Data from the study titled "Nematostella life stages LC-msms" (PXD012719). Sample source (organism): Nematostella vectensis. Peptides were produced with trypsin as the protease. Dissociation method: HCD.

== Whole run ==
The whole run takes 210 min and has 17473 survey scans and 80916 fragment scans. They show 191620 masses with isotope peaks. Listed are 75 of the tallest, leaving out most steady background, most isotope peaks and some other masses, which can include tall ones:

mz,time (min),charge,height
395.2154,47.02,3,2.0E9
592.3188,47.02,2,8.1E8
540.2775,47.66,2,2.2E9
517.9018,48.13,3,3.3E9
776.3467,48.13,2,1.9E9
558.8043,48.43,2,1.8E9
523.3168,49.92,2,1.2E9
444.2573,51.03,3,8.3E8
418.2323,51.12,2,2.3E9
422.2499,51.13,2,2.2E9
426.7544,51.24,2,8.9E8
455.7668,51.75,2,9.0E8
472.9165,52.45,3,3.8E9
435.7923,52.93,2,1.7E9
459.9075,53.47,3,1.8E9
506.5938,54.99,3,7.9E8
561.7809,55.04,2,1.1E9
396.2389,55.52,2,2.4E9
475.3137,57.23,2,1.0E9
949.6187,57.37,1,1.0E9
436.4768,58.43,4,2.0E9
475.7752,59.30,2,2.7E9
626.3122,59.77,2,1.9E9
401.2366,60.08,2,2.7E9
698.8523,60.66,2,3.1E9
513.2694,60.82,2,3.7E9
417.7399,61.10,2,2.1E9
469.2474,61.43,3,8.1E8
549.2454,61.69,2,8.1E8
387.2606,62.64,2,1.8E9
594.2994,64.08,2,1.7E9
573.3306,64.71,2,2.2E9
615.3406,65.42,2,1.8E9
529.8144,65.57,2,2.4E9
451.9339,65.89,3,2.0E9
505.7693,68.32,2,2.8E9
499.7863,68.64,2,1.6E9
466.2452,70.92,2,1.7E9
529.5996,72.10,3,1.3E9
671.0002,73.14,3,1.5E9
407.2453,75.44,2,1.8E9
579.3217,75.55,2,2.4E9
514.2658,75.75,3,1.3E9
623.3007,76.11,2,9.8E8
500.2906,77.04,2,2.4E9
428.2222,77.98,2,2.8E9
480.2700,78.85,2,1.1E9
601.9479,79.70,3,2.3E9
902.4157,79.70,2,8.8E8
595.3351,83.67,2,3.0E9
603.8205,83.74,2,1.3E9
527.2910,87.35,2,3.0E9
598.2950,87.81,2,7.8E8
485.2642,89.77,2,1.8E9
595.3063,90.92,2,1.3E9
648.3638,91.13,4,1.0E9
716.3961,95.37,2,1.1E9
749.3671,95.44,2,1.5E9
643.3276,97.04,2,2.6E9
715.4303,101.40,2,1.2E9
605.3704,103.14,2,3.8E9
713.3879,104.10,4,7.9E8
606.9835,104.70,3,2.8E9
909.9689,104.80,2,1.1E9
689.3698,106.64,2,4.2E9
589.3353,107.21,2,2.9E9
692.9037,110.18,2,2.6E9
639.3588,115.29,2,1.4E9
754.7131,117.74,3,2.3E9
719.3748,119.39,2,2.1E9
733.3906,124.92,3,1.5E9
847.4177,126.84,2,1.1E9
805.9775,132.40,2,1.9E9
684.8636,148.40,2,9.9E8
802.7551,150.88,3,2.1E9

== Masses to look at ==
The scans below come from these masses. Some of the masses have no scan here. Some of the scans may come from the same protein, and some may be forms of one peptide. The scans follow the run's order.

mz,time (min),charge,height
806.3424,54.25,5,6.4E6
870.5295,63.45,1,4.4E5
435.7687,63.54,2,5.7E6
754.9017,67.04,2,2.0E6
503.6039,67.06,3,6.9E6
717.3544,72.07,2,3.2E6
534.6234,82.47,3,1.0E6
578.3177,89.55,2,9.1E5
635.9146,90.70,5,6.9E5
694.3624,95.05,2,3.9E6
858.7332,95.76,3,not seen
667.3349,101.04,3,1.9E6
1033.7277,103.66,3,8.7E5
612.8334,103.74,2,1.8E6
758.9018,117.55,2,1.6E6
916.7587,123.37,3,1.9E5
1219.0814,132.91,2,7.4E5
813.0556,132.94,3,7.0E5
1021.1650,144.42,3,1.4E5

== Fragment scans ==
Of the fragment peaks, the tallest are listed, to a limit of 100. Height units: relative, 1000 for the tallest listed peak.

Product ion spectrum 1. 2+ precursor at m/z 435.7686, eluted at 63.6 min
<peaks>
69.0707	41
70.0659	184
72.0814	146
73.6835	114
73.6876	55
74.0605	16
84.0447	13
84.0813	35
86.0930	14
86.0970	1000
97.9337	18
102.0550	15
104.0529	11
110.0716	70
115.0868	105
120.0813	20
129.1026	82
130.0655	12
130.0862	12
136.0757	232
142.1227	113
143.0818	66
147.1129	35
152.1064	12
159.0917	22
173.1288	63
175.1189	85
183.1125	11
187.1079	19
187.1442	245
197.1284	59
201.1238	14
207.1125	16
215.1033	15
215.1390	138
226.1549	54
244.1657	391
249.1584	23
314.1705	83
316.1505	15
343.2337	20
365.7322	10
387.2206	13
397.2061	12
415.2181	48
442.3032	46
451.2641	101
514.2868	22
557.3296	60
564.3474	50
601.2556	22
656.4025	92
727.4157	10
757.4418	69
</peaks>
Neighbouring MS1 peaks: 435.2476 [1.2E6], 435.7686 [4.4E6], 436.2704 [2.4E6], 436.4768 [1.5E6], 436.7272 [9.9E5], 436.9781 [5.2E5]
Fragment annotation:
imm. L/I	86.0970
y2	244.1657
a2	187.1442
imm. P	70.0659
imm. V	72.0814
b2	215.1390
y6	656.4025
int(VDV)	314.1705
y1-H2O	129.1026
y7	757.4418
int(TV-CO)	173.1288
y5	557.3296
b2-H2O	197.1284
y2-H2O	226.1549
int(TVDV)	415.2181
y4	442.3032
y1	147.1129
imm. K-NH3	84.0813
y3	343.2337
int(VD-CO)	187.1079
imm. T	74.0605
int(TVD)	316.1505
int(VD)	215.1033
int(TV)	201.1238
y1-NH3	130.0862
int(TV-H2O)	183.1125
Top hit: ITVDVVPK, probability 99%

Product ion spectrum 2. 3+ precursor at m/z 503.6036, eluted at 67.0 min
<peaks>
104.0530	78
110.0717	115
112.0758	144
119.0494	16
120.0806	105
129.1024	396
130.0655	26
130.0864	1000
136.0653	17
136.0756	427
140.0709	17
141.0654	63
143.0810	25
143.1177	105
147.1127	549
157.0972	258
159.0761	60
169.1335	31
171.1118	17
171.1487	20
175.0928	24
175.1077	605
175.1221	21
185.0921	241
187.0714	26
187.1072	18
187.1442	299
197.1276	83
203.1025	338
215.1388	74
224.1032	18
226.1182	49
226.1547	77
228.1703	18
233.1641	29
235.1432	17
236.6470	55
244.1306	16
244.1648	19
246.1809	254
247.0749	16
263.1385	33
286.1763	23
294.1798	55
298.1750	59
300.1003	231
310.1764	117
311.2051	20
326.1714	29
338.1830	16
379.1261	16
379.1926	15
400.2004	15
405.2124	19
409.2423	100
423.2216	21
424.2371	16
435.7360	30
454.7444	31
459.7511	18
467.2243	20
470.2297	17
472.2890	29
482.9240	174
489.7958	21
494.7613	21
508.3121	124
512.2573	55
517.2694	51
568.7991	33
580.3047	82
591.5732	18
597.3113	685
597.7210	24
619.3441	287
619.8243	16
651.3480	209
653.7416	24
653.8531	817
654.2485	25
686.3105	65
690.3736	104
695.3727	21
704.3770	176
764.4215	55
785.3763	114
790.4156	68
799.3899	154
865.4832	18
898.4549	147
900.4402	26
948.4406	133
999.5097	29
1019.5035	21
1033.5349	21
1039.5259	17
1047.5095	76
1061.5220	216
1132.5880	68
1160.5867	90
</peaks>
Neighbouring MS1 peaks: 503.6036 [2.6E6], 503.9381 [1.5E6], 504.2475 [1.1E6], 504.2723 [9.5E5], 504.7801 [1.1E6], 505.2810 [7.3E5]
Fragment annotation:
y1-NH3	130.0864
y11^2+	653.8531
y10^2+	597.3113
a2	175.1077
y1	147.1127
imm. Y	136.0756
y1-H2O	129.1024
b2	203.1025
int(TL-CO)	187.1442
y2	246.1809
b2-H2O	185.0921
y12^2+	704.3770
y4	508.3121
int(LG-CO)	143.1177
y3	409.2423
int(TL-H2O)	197.1276
int(TL)	215.1388
b3-H2O	298.1750
y8^2+	512.2573
int(VY)	263.1385
y9^2+	568.7991
y7^2+	454.7444
y12-H2O^2+	695.3727
y2-H2O	228.1703
int(LG)	171.1118
int(VY-CO)	235.1432
Top hit: TTLGIDREDVYVK, probability 99%

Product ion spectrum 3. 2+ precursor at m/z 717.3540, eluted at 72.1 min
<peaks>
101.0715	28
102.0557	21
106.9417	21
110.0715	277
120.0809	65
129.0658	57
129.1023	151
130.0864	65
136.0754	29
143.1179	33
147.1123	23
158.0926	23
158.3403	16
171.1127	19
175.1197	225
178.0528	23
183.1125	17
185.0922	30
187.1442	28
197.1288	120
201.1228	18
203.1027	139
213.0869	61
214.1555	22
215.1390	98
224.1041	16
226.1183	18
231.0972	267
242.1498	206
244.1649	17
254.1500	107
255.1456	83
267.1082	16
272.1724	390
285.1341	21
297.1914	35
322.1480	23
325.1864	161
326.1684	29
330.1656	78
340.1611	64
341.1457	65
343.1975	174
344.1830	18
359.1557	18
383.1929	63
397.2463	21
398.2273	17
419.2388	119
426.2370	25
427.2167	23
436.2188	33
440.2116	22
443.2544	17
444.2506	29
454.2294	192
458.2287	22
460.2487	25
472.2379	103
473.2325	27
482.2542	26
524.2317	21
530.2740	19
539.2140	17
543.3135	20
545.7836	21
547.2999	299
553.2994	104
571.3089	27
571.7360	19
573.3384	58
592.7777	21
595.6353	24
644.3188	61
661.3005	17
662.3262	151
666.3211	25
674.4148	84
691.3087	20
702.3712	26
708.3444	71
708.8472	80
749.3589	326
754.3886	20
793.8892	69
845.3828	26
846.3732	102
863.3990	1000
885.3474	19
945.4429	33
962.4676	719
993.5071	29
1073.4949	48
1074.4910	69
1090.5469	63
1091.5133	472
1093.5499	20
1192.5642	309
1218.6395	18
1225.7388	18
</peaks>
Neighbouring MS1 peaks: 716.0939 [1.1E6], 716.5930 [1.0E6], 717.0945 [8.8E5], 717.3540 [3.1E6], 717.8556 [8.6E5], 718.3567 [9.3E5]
Fragment annotation:
y7	863.3990
y8	962.4676
y9	1091.5133
y2	272.1724
y6	749.3589
y10	1192.5642
y4	547.2999
int(TE)	231.0972
y1	175.1197
b3	242.1498
b5-H2O	454.2294
b4	343.1975
b4-H2O	325.1864
y5	662.3262
int(TE-CO)	203.1027
int(LT-H2O)	197.1288
y3	419.2388
b6-H2O	553.2994
b5	472.2379
y7-NH3	846.3732
int(LT)	215.1390
y2-NH3	255.1456
precursor-NH3^2+	708.8472
int(TEV)	330.1656
precursor-H2O^2+	708.3444
y9-NH3	1074.4910
imm. F	120.0809
y5-H2O	644.3188
int(TE-H2O)	213.0869
b2	129.0658
y9-H2O	1073.4949
int(GL-CO)	143.1179
y8-NH3	945.4429
int(LTE-H2O)	326.1684
a2	101.0715
int(LT-CO)	187.1442
b6	571.3089
y7-H2O	845.3828
y1-NH3	158.0926
a3	214.1555
imm. E	102.0557
a6	543.3135
y4-NH3	530.2740
int(GL)	171.1127
int(LTE)	344.1830
Top hit: AGLTEVNSDQFPR, probability 99%

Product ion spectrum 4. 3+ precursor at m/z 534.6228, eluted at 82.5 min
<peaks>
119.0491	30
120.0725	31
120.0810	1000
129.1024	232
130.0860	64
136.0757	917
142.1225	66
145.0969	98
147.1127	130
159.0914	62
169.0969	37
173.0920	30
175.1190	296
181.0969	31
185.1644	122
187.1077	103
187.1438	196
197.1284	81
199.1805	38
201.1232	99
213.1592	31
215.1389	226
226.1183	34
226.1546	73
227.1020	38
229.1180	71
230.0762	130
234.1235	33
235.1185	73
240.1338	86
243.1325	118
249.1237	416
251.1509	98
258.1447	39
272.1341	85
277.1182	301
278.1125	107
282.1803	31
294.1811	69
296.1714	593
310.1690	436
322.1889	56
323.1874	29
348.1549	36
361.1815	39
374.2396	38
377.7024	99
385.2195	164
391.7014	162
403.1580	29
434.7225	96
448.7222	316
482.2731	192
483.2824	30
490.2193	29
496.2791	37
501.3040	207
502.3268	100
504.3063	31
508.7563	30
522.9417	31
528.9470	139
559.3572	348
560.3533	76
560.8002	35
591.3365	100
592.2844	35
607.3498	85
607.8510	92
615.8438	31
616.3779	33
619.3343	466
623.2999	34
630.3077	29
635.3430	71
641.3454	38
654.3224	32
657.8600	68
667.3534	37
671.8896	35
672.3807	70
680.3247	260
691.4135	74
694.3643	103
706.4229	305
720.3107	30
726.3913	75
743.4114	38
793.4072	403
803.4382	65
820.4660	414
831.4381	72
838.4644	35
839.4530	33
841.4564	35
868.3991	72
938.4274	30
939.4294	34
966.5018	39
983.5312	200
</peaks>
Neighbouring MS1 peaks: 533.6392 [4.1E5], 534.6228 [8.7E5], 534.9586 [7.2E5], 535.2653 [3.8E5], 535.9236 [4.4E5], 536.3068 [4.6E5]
Fragment annotation:
imm. F	120.0810
imm. Y	136.0757
b5	619.3343
b5^2+	310.1690
y7	820.4660
y5	559.3572
b7^2+	448.7222
y6	706.4229
y1	175.1190
int(TL)	215.1389
y8	983.5312
int(TL-CO)	187.1438
b4	482.2731
b3	385.2195
b6^2+	391.7014
precursor-NH3^3+	528.9470
int(YN)	278.1125
a5	591.3365
b2	272.1341
int(TL-H2O)	197.1284
int(PH)	235.1185
y7-NH3	803.4382
y8-NH3	966.5018
y12^3+	496.2791
y9^2+	560.8002
b10-H2O^2+	592.2844
int(RIPH)	504.3063
Top hit: DRIPHYNFGTLLR, probability 99%

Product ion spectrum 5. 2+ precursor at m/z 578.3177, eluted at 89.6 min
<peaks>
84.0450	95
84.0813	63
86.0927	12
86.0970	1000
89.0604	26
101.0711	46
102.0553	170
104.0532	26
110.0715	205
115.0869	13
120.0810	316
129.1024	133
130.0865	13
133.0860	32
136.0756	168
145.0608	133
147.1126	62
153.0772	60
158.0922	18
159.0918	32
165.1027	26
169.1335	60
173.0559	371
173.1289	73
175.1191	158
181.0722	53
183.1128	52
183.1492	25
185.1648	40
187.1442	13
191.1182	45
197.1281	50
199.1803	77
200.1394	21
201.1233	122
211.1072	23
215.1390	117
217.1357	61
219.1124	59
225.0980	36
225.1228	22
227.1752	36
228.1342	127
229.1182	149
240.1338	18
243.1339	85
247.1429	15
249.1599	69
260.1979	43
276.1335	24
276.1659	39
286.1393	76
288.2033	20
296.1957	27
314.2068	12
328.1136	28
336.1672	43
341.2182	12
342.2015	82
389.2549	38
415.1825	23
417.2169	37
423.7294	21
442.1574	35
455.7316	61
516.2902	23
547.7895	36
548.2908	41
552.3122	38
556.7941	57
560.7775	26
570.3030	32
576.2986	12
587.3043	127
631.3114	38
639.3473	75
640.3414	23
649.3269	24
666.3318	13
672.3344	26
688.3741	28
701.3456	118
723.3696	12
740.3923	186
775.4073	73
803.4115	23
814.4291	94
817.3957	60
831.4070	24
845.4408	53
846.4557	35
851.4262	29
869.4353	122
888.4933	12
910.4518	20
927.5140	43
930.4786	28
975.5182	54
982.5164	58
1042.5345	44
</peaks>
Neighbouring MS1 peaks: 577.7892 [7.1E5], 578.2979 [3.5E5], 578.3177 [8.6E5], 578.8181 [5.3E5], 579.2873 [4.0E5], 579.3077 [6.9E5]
Fragment annotation:
imm. L/I	86.0970
b2	229.1182
y1-H2O	129.1024
y5	587.3043
a2	201.1233
y6	701.3456
y7	814.4291
b3	342.2015
imm. K-NH3	84.0813
y1	147.1126
y9	1042.5345
y8	927.5140
y2	260.1979
int(NPDD)	442.1574
int(PDD)	328.1136
b2-H2O	211.1072
y1-NH3	130.0865
a3	314.2068
int(IIN)	341.2182
Top hit: IDIINPDDLK, probability 99%

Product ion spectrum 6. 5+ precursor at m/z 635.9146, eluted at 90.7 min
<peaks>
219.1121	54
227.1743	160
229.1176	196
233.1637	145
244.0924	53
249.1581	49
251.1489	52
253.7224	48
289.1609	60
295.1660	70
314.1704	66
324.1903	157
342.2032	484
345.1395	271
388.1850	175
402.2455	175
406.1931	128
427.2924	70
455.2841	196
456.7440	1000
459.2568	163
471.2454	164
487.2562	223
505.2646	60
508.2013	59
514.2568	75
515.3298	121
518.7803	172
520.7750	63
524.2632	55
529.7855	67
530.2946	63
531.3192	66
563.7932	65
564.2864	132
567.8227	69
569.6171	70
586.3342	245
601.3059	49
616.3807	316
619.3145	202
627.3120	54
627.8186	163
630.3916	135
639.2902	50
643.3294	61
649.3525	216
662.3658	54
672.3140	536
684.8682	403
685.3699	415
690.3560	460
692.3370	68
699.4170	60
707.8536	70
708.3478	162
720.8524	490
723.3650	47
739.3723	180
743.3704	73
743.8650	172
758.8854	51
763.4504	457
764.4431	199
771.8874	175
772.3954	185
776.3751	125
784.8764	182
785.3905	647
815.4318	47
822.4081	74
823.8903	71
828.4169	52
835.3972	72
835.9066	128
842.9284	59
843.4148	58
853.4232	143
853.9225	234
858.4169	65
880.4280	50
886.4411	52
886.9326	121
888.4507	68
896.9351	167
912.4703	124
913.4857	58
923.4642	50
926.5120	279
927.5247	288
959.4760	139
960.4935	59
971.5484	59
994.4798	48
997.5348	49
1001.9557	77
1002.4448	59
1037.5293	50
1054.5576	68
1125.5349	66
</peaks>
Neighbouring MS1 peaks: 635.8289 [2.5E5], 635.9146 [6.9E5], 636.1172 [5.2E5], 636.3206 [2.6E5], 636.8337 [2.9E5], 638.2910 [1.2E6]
Fragment annotation:
y7^2+	456.7440
y12^2+	720.8524
b6	690.3560
b11^2+	586.3342
b5	619.3145
y13^2+	784.8764
b14-H2O^2+	743.8650
b9-H2O^2+	471.2454
y10^2+	627.8186
b9	959.4760
y13-NH3^2+	776.3751
y7	912.4703
b17-H2O^2+	886.9326
y17^2+	1001.9557
y8^2+	514.2568
y14^2+	835.3972
b8	888.4507
y11^2+	692.3370
b10^2+	529.7855
y9^2+	563.7932
b16-H2O^2+	858.4169
b10-H2O^2+	520.7750
y16^3+	639.2902
b5-H2O	601.3059
y6	815.4318
Top hit: RPTYTAPTAVLSDMTQGEQVDPFAEHRR with an M+2 precursor, probability 98%

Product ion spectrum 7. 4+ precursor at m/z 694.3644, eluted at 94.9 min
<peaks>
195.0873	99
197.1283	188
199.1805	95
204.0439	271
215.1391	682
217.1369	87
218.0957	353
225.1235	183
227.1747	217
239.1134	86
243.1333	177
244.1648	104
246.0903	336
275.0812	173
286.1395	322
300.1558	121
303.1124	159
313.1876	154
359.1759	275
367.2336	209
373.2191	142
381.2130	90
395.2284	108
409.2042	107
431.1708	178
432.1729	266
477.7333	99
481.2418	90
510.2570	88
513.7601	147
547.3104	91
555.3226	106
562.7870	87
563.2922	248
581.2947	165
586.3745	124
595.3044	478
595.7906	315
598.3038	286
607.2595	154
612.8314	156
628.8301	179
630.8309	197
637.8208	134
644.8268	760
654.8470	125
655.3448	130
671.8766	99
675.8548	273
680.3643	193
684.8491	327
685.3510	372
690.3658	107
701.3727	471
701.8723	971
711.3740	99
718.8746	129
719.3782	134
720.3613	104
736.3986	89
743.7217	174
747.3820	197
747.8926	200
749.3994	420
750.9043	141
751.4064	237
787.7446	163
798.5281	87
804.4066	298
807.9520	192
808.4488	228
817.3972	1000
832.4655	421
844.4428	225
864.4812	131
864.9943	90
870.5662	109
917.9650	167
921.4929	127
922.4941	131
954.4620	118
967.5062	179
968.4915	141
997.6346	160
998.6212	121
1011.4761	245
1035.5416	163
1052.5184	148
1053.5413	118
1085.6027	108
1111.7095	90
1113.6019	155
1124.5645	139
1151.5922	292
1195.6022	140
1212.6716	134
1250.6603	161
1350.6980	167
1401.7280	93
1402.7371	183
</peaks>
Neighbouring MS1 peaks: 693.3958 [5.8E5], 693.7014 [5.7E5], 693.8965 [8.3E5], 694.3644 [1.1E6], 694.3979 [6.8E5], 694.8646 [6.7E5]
Fragment annotation:
y8	817.3972
a2	215.1391
y23^3+	749.3994
int(GLD)	286.1395
y17^2+	804.4066
y12^2+	598.3038
y11^2+ iso1	563.2922
y10	1011.4761
y26^3+	844.4428
y16^2+	747.3820
b2-H2O	225.1235
y20^2+	967.5062
b2	243.1333
y19^2+	917.9650
y24^3+	787.7446
b10-H2O	1035.5416
int(PSK)	313.1876
y6	607.2595
y12	1195.6022
y11	1124.5645
y15^2+ iso1	719.3782
b9-NH3	922.4941
y13^2+ iso1	655.3448
y15^2+	718.8746
y13^2+	654.8470
b3	300.1558
y9	954.4620
b4-H2O	395.2284
y14^2+	690.3658
y8^2+	409.2042
y9^2+	477.7333
b5-H2O	510.2570
y11^2+	562.7870
Top hit: ELGLDPSKVNINGGAIALGHPIGASGC[+57.0215]R with an M+1 precursor, probability 98%

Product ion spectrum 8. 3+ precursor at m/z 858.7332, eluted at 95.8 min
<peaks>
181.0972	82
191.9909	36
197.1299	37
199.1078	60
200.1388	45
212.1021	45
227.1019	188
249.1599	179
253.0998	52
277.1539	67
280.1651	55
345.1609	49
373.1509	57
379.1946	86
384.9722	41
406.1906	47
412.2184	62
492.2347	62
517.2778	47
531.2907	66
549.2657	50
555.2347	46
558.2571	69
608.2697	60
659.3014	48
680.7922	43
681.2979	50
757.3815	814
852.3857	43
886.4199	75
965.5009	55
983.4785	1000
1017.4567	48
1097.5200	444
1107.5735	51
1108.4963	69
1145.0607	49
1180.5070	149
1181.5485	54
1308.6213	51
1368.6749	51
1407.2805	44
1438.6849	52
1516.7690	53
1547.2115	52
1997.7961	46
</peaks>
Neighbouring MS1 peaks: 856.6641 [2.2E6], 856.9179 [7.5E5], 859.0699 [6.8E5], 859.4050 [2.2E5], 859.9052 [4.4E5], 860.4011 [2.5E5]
Fragment annotation: none made
Top hit: unassigned

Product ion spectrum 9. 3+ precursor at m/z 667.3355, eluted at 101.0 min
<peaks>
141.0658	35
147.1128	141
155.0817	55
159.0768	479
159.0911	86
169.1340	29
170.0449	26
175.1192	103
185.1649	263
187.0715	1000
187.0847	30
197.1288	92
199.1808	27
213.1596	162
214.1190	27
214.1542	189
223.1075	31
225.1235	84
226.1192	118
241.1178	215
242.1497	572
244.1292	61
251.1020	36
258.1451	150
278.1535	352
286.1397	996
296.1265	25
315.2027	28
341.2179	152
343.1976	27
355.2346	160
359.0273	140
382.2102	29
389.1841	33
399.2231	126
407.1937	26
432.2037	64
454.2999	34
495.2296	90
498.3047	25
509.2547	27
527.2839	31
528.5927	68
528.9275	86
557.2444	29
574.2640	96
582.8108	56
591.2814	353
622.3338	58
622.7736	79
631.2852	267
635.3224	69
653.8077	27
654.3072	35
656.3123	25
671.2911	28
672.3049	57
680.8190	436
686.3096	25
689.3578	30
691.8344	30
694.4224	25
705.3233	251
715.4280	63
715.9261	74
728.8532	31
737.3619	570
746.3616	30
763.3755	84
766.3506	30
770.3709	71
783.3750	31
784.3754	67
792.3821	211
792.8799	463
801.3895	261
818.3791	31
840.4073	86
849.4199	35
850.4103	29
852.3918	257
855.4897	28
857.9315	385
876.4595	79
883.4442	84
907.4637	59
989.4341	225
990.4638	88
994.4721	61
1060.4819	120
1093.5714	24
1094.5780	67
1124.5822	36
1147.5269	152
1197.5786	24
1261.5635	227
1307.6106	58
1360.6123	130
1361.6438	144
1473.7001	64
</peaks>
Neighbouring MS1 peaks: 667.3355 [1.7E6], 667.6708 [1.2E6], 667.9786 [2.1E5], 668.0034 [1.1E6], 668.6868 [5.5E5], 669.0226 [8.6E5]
Fragment annotation:
b2	187.0715
b3	286.1397
int(LQ)	242.1497
y13^2+	737.3619
a2	159.0768
y14-NH3^2+	792.8799
y12^2+	680.8190
y15^2+	857.9315
y5	591.2814
y2	278.1535
y11^2+	631.2852
int(VL-CO)	185.1649
y14^2+	801.3895
y7	852.3918
y6	705.3233
y11	1261.5635
y14-H2O^2+	792.3821
int(LQ-CO)	214.1542
int(VL)	213.1596
int(LQI)	355.2346
int(VLQ)	341.2179
y10	1147.5269
a3	258.1451
y1	147.1128
b4	399.2231
y9	1060.4819
y10^2+	574.2640
y8^2+	495.2296
y11-NH3^2+	622.7736
y16^2+	907.4637
y12-NH3^2+	672.3049
y15-NH3^2+	849.4199
int(VLQI)	454.2999
y3-H2O	389.1841
y13-NH3^2+	728.8532
b5	527.2839
int(VN)	214.1190
y3	407.1937
Top hit: DAVLQIVNSAHFNPSEMK, probability 99%

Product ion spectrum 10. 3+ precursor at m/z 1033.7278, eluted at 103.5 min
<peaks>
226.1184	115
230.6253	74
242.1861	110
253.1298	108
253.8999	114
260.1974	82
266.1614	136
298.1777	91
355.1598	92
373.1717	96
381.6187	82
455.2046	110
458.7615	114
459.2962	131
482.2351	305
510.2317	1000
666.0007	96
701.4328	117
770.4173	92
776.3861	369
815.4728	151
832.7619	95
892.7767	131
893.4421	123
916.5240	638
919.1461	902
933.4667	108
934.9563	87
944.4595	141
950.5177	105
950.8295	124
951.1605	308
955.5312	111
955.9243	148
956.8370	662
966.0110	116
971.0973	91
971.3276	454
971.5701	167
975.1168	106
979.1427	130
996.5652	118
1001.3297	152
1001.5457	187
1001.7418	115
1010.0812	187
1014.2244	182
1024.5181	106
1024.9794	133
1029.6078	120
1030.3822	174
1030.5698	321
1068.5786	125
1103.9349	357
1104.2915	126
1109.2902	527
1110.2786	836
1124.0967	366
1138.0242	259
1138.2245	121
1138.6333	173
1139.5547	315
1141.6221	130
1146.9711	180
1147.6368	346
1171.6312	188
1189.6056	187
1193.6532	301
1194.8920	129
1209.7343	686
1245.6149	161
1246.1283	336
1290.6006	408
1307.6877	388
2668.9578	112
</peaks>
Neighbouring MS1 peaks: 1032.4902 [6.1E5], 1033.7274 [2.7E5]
Fragment annotation: none made
Top hit: unidentified

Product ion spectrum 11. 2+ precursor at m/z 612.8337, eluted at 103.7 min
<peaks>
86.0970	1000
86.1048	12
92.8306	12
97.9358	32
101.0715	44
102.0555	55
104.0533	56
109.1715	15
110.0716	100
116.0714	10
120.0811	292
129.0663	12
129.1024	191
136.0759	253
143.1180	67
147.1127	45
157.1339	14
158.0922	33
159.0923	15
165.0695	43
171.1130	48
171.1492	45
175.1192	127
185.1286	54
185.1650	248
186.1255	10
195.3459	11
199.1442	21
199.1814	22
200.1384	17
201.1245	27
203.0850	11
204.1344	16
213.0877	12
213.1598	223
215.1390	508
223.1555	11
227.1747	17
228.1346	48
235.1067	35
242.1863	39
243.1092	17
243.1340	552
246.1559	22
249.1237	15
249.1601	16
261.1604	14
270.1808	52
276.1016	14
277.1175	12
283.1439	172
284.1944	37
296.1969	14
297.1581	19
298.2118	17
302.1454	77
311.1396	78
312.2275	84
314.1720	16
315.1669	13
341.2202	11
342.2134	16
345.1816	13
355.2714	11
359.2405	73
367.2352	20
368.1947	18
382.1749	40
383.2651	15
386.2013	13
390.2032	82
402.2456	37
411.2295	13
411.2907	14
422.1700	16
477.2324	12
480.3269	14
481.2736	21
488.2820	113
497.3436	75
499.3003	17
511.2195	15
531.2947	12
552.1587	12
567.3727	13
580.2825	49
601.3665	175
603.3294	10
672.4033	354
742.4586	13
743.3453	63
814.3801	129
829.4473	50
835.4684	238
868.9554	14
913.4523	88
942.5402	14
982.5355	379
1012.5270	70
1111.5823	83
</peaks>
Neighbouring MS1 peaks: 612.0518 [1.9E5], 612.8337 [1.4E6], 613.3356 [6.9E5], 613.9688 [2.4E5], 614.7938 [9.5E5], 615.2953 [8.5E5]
Fragment annotation:
imm. L/I	86.0970
b2	243.1340
a2	215.1390
y8	982.5355
y6	672.4033
imm. F	120.0811
imm. Y	136.0759
y7	835.4684
y5	601.3665
int(FY-CO)	283.1439
y1	175.1192
y4	488.2820
y9	1111.5823
b3	390.2032
int(FY)	311.1396
y3	359.2405
imm. E	102.0555
int(AI)	185.1286
int(FYA)	382.1749
int(YA)	235.1067
y1-NH3	158.0922
y2	246.1559
int(AIE)	314.1720
y3-NH3	342.2134
int(EF-CO)	249.1237
int(EFYA)	511.2195
int(AI-CO)	157.1339
int(EF)	277.1175
int(YAIE)	477.2324
Top hit: IEFYAIEIAR, probability 99%

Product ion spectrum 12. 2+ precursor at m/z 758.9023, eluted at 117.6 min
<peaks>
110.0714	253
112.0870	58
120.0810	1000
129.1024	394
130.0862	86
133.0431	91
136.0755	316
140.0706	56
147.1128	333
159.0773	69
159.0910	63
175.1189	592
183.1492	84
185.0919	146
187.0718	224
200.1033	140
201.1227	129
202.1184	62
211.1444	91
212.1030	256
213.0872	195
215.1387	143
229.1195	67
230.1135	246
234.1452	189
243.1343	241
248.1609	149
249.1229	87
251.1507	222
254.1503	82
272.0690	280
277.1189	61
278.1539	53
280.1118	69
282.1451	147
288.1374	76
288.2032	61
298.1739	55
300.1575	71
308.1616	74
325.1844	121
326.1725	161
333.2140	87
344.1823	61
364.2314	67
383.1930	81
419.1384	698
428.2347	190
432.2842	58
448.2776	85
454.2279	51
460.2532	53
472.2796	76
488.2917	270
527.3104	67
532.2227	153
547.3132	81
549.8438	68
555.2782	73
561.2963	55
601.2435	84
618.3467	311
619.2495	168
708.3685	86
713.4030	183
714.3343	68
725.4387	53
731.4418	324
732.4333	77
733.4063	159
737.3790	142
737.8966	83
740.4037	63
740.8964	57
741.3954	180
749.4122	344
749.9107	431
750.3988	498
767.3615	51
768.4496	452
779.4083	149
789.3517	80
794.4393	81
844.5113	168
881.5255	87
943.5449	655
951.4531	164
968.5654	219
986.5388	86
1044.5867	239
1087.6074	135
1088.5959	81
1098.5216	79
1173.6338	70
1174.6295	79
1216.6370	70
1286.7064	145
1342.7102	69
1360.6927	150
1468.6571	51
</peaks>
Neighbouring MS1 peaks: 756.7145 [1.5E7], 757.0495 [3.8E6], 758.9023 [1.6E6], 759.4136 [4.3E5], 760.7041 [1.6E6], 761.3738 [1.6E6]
Fragment annotation:
y1-H2O	129.1024
y1	147.1128
y7	731.4418
y6	618.3467
b2	187.0718
y2	234.1452
y8	844.5113
b3-H2O	282.1451
y10	1087.6074
y3	333.2140
y1-NH3	130.0862
y5	547.3132
b3	300.1575
y11	1216.6370
a2	159.0773
y4	432.2842
b7-H2O	767.3615
Top hit: EGLEDQLLADVVSK with an M+1 precursor, probability 90%

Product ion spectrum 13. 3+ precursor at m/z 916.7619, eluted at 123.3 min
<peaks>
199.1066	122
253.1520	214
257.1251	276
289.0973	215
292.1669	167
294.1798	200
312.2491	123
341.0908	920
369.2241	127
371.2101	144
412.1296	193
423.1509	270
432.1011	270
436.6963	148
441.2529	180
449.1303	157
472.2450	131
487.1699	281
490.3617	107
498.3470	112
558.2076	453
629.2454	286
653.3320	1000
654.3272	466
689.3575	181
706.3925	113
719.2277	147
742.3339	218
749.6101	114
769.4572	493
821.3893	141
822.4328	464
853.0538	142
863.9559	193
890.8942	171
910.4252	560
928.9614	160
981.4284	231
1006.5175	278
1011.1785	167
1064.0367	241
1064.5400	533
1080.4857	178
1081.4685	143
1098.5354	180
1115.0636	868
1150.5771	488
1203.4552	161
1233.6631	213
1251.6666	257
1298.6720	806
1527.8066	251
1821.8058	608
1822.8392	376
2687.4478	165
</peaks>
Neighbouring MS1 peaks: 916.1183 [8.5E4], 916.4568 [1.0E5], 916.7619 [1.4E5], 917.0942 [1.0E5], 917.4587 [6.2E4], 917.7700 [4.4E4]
Fragment annotation:
y5	653.3320
precursor-H2O^3+	910.4252
y18^2+ iso1	1064.5400
y17^2+	1006.5175
b3-NH3	432.1011
y10	1251.6666
y12	1527.8066
y18^2+	1064.0367
b2	289.0973
y10-H2O	1233.6631
y2	294.1798
y14^2+	863.9559
y3	441.2529
b11-NH3	1203.4552
b3	449.1303
Top hit: QC[+57.0215]C[+57.0215]ATDGVEAQYIKEDILPDFFK with an M+1 precursor, probability 90%

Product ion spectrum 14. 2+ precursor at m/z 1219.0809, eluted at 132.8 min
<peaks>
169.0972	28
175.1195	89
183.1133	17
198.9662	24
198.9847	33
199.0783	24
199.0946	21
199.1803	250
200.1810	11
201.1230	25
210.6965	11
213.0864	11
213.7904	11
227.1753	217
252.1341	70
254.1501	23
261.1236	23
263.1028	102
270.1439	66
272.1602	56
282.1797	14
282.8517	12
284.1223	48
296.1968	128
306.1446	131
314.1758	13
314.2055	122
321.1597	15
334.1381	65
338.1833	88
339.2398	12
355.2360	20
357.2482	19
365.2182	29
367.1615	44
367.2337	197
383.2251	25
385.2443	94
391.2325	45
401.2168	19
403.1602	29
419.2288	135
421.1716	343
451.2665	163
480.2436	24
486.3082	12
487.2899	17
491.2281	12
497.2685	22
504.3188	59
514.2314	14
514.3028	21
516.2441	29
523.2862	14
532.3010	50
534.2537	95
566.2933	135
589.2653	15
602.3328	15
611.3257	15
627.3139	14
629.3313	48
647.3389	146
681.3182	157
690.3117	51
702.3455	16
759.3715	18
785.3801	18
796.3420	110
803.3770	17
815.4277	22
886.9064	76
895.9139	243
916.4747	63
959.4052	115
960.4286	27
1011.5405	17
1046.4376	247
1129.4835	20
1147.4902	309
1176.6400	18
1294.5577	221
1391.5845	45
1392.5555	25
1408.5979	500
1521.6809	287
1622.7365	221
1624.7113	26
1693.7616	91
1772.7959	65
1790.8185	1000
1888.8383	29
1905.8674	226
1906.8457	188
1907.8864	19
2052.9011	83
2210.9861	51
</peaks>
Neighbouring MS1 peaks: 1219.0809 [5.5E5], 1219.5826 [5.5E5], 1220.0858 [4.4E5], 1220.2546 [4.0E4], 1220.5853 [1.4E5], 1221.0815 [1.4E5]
Fragment annotation:
y15	1790.8185
y11	1408.5979
int(SAFD)	421.1716
y9	1147.4902
y12	1521.6809
a2	199.1803
y8	1046.4376
y15^2+	895.9139
y10	1294.5577
y13	1622.7365
b2	227.1753
b4-H2O	367.2337
y3	451.2665
y5	681.3182
b6	647.3389
y4	566.2933
int(ISAF)	419.2288
int(SAF)	306.1446
b3-H2O	296.1968
b3	314.2055
y7	959.4052
y6	796.3420
int(FD)	263.1028
b4	385.2443
y14	1693.7616
y1	175.1195
y2	338.1833
y17	2052.9011
y15-H2O^2+	886.9064
int(PAT-H2O)	252.1341
int(PAT)	270.1439
y15-H2O	1772.7959
int(AFD)	334.1381
b9	916.4747
int(ISA)	272.1602
y19	2210.9861
b6-H2O	629.3313
int(DPA)	284.1223
y11-NH3	1391.5845
y16-NH3	1888.8383
int(PA)	169.0972
int(PATL)	383.2251
int(IS)	201.1230
int(ISA-H2O)	254.1501
int(PATLN)	497.2685
b8	815.4277
b5-H2O	514.3028
y9-H2O	1129.4835
a4	357.2482
int(IS-H2O)	183.1133
b10-H2O	1011.5405
y2-NH3	321.1597
int(DP)	213.0864
Top hit: IISAFDPATLNFTSYDDDIYR, probability 99%

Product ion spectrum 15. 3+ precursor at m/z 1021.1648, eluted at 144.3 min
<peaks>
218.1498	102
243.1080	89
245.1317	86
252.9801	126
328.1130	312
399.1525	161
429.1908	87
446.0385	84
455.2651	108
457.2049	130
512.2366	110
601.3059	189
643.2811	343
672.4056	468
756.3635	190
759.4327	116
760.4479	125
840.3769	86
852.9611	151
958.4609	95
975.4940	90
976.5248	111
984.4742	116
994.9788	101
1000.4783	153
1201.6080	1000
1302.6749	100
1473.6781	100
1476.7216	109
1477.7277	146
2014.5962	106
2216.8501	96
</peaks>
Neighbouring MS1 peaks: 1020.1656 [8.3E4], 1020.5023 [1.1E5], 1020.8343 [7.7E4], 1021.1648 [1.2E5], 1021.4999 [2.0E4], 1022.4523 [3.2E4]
Fragment annotation:
y11	1201.6080
y6	672.4056
b5	643.2811
int(PDD)	328.1130
b6	756.3635
y11^2+	601.3059
int(APDD)	399.1525
b8	1000.4783
y14 iso1	1477.7277
b4	457.2049
y7	759.4327
int(PDDAL)	512.2366
y14	1476.7216
int(PPLF)	455.2651
y2	218.1498
y12	1302.6749
int(NQ)	243.1080
int(IM)	245.1317
Top hit: DVNQWIMLAPDDALSSTPESESPPLFAK with an M+3 precursor, probability 90%

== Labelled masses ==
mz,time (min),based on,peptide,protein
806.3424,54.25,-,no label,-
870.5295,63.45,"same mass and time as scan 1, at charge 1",ITVDVVPK,Uncharacterized protein (A7SX05)
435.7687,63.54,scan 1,ITVDVVPK,Uncharacterized protein (A7SX05)
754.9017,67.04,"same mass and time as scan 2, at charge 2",TTLGIDREDVYVK,Uncharacterized protein (A7SX05)
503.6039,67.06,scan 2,TTLGIDREDVYVK,Uncharacterized protein (A7SX05)
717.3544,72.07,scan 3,AGLTEVNSDQFPR,"Acetyl-CoA acetyltransferase, cytosolic (A7SD67)"
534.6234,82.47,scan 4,DRIPHYNFGTLLR,Polysaccharide biosynthesis domain-containing protein (A7RIJ4)
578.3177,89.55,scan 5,IDIINPDDLK,Polysaccharide biosynthesis domain-containing protein (A7RIJ4)
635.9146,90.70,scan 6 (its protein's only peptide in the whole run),RPTYTAPTAVLSDMTQGEQVDPFAEHRR with an M+2 precursor,Splicing factor 3B subunit 1 (A7S041) (rests on one peptide)
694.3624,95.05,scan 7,ELGLDPSKVNINGGAIALGHPIGASGC[+57.0215]R with an M+1 precursor,"Acetyl-CoA acetyltransferase, cytosolic (A7SD67)"
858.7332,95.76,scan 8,no label,-
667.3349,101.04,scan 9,DAVLQIVNSAHFNPSEMK,Uncharacterized protein (A7SX05)
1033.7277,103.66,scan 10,no label,-
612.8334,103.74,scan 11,IEFYAIEIAR,Polysaccharide biosynthesis domain-containing protein (A7RIJ4)
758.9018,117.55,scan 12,EGLEDQLLADVVSK with an M+1 precursor,AAA+ ATPase domain-containing protein (A7RKK0)
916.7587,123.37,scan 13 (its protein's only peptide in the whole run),QC[+57.0215]C[+57.0215]ATDGVEAQYIKEDILPDFFK with an M+1 precursor,Splicing factor 3B subunit 1 (A7S041) (rests on one peptide)
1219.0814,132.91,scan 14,IISAFDPATLNFTSYDDDIYR,Polysaccharide biosynthesis domain-containing protein (A7RIJ4)
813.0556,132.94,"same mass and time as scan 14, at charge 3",IISAFDPATLNFTSYDDDIYR,Polysaccharide biosynthesis domain-containing protein (A7RIJ4)
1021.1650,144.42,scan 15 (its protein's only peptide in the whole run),DVNQWIMLAPDDALSSTPESESPPLFAK with an M+3 precursor,Ribonuclease H2 subunit B (A7RQZ3) (rests on one peptide)

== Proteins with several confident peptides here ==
- Scans 1, 2 and 9: 3 peptides of Uncharacterized protein (NEMVEDRAFT_v1g247874, A7SX05). These scans cover residues 25-42 and 91-111 of its 271 residues.
- Scans 3 and 7: 2 peptides of Acetyl-CoA acetyltransferase, cytosolic (NEMVEDRAFT_v1g169195, A7SD67). These scans cover residues 213-225 and 336-363 of its 399 residues.
- Scans 4, 5, 11 and 14: 4 peptides of Polysaccharide biosynthesis domain-containing protein (NEMVEDRAFT_v1g36078, A7RIJ4). These scans cover residues 19-39, 50-59, 76-88 and 106-115 of its 122 residues.
- Scans 6 and 13: 2 peptides of Splicing factor 3B subunit 1 (NEMVEDRAFT_v1g241911, A7S041). These scans cover residues 89-116 and 815-837 of its 1325 residues.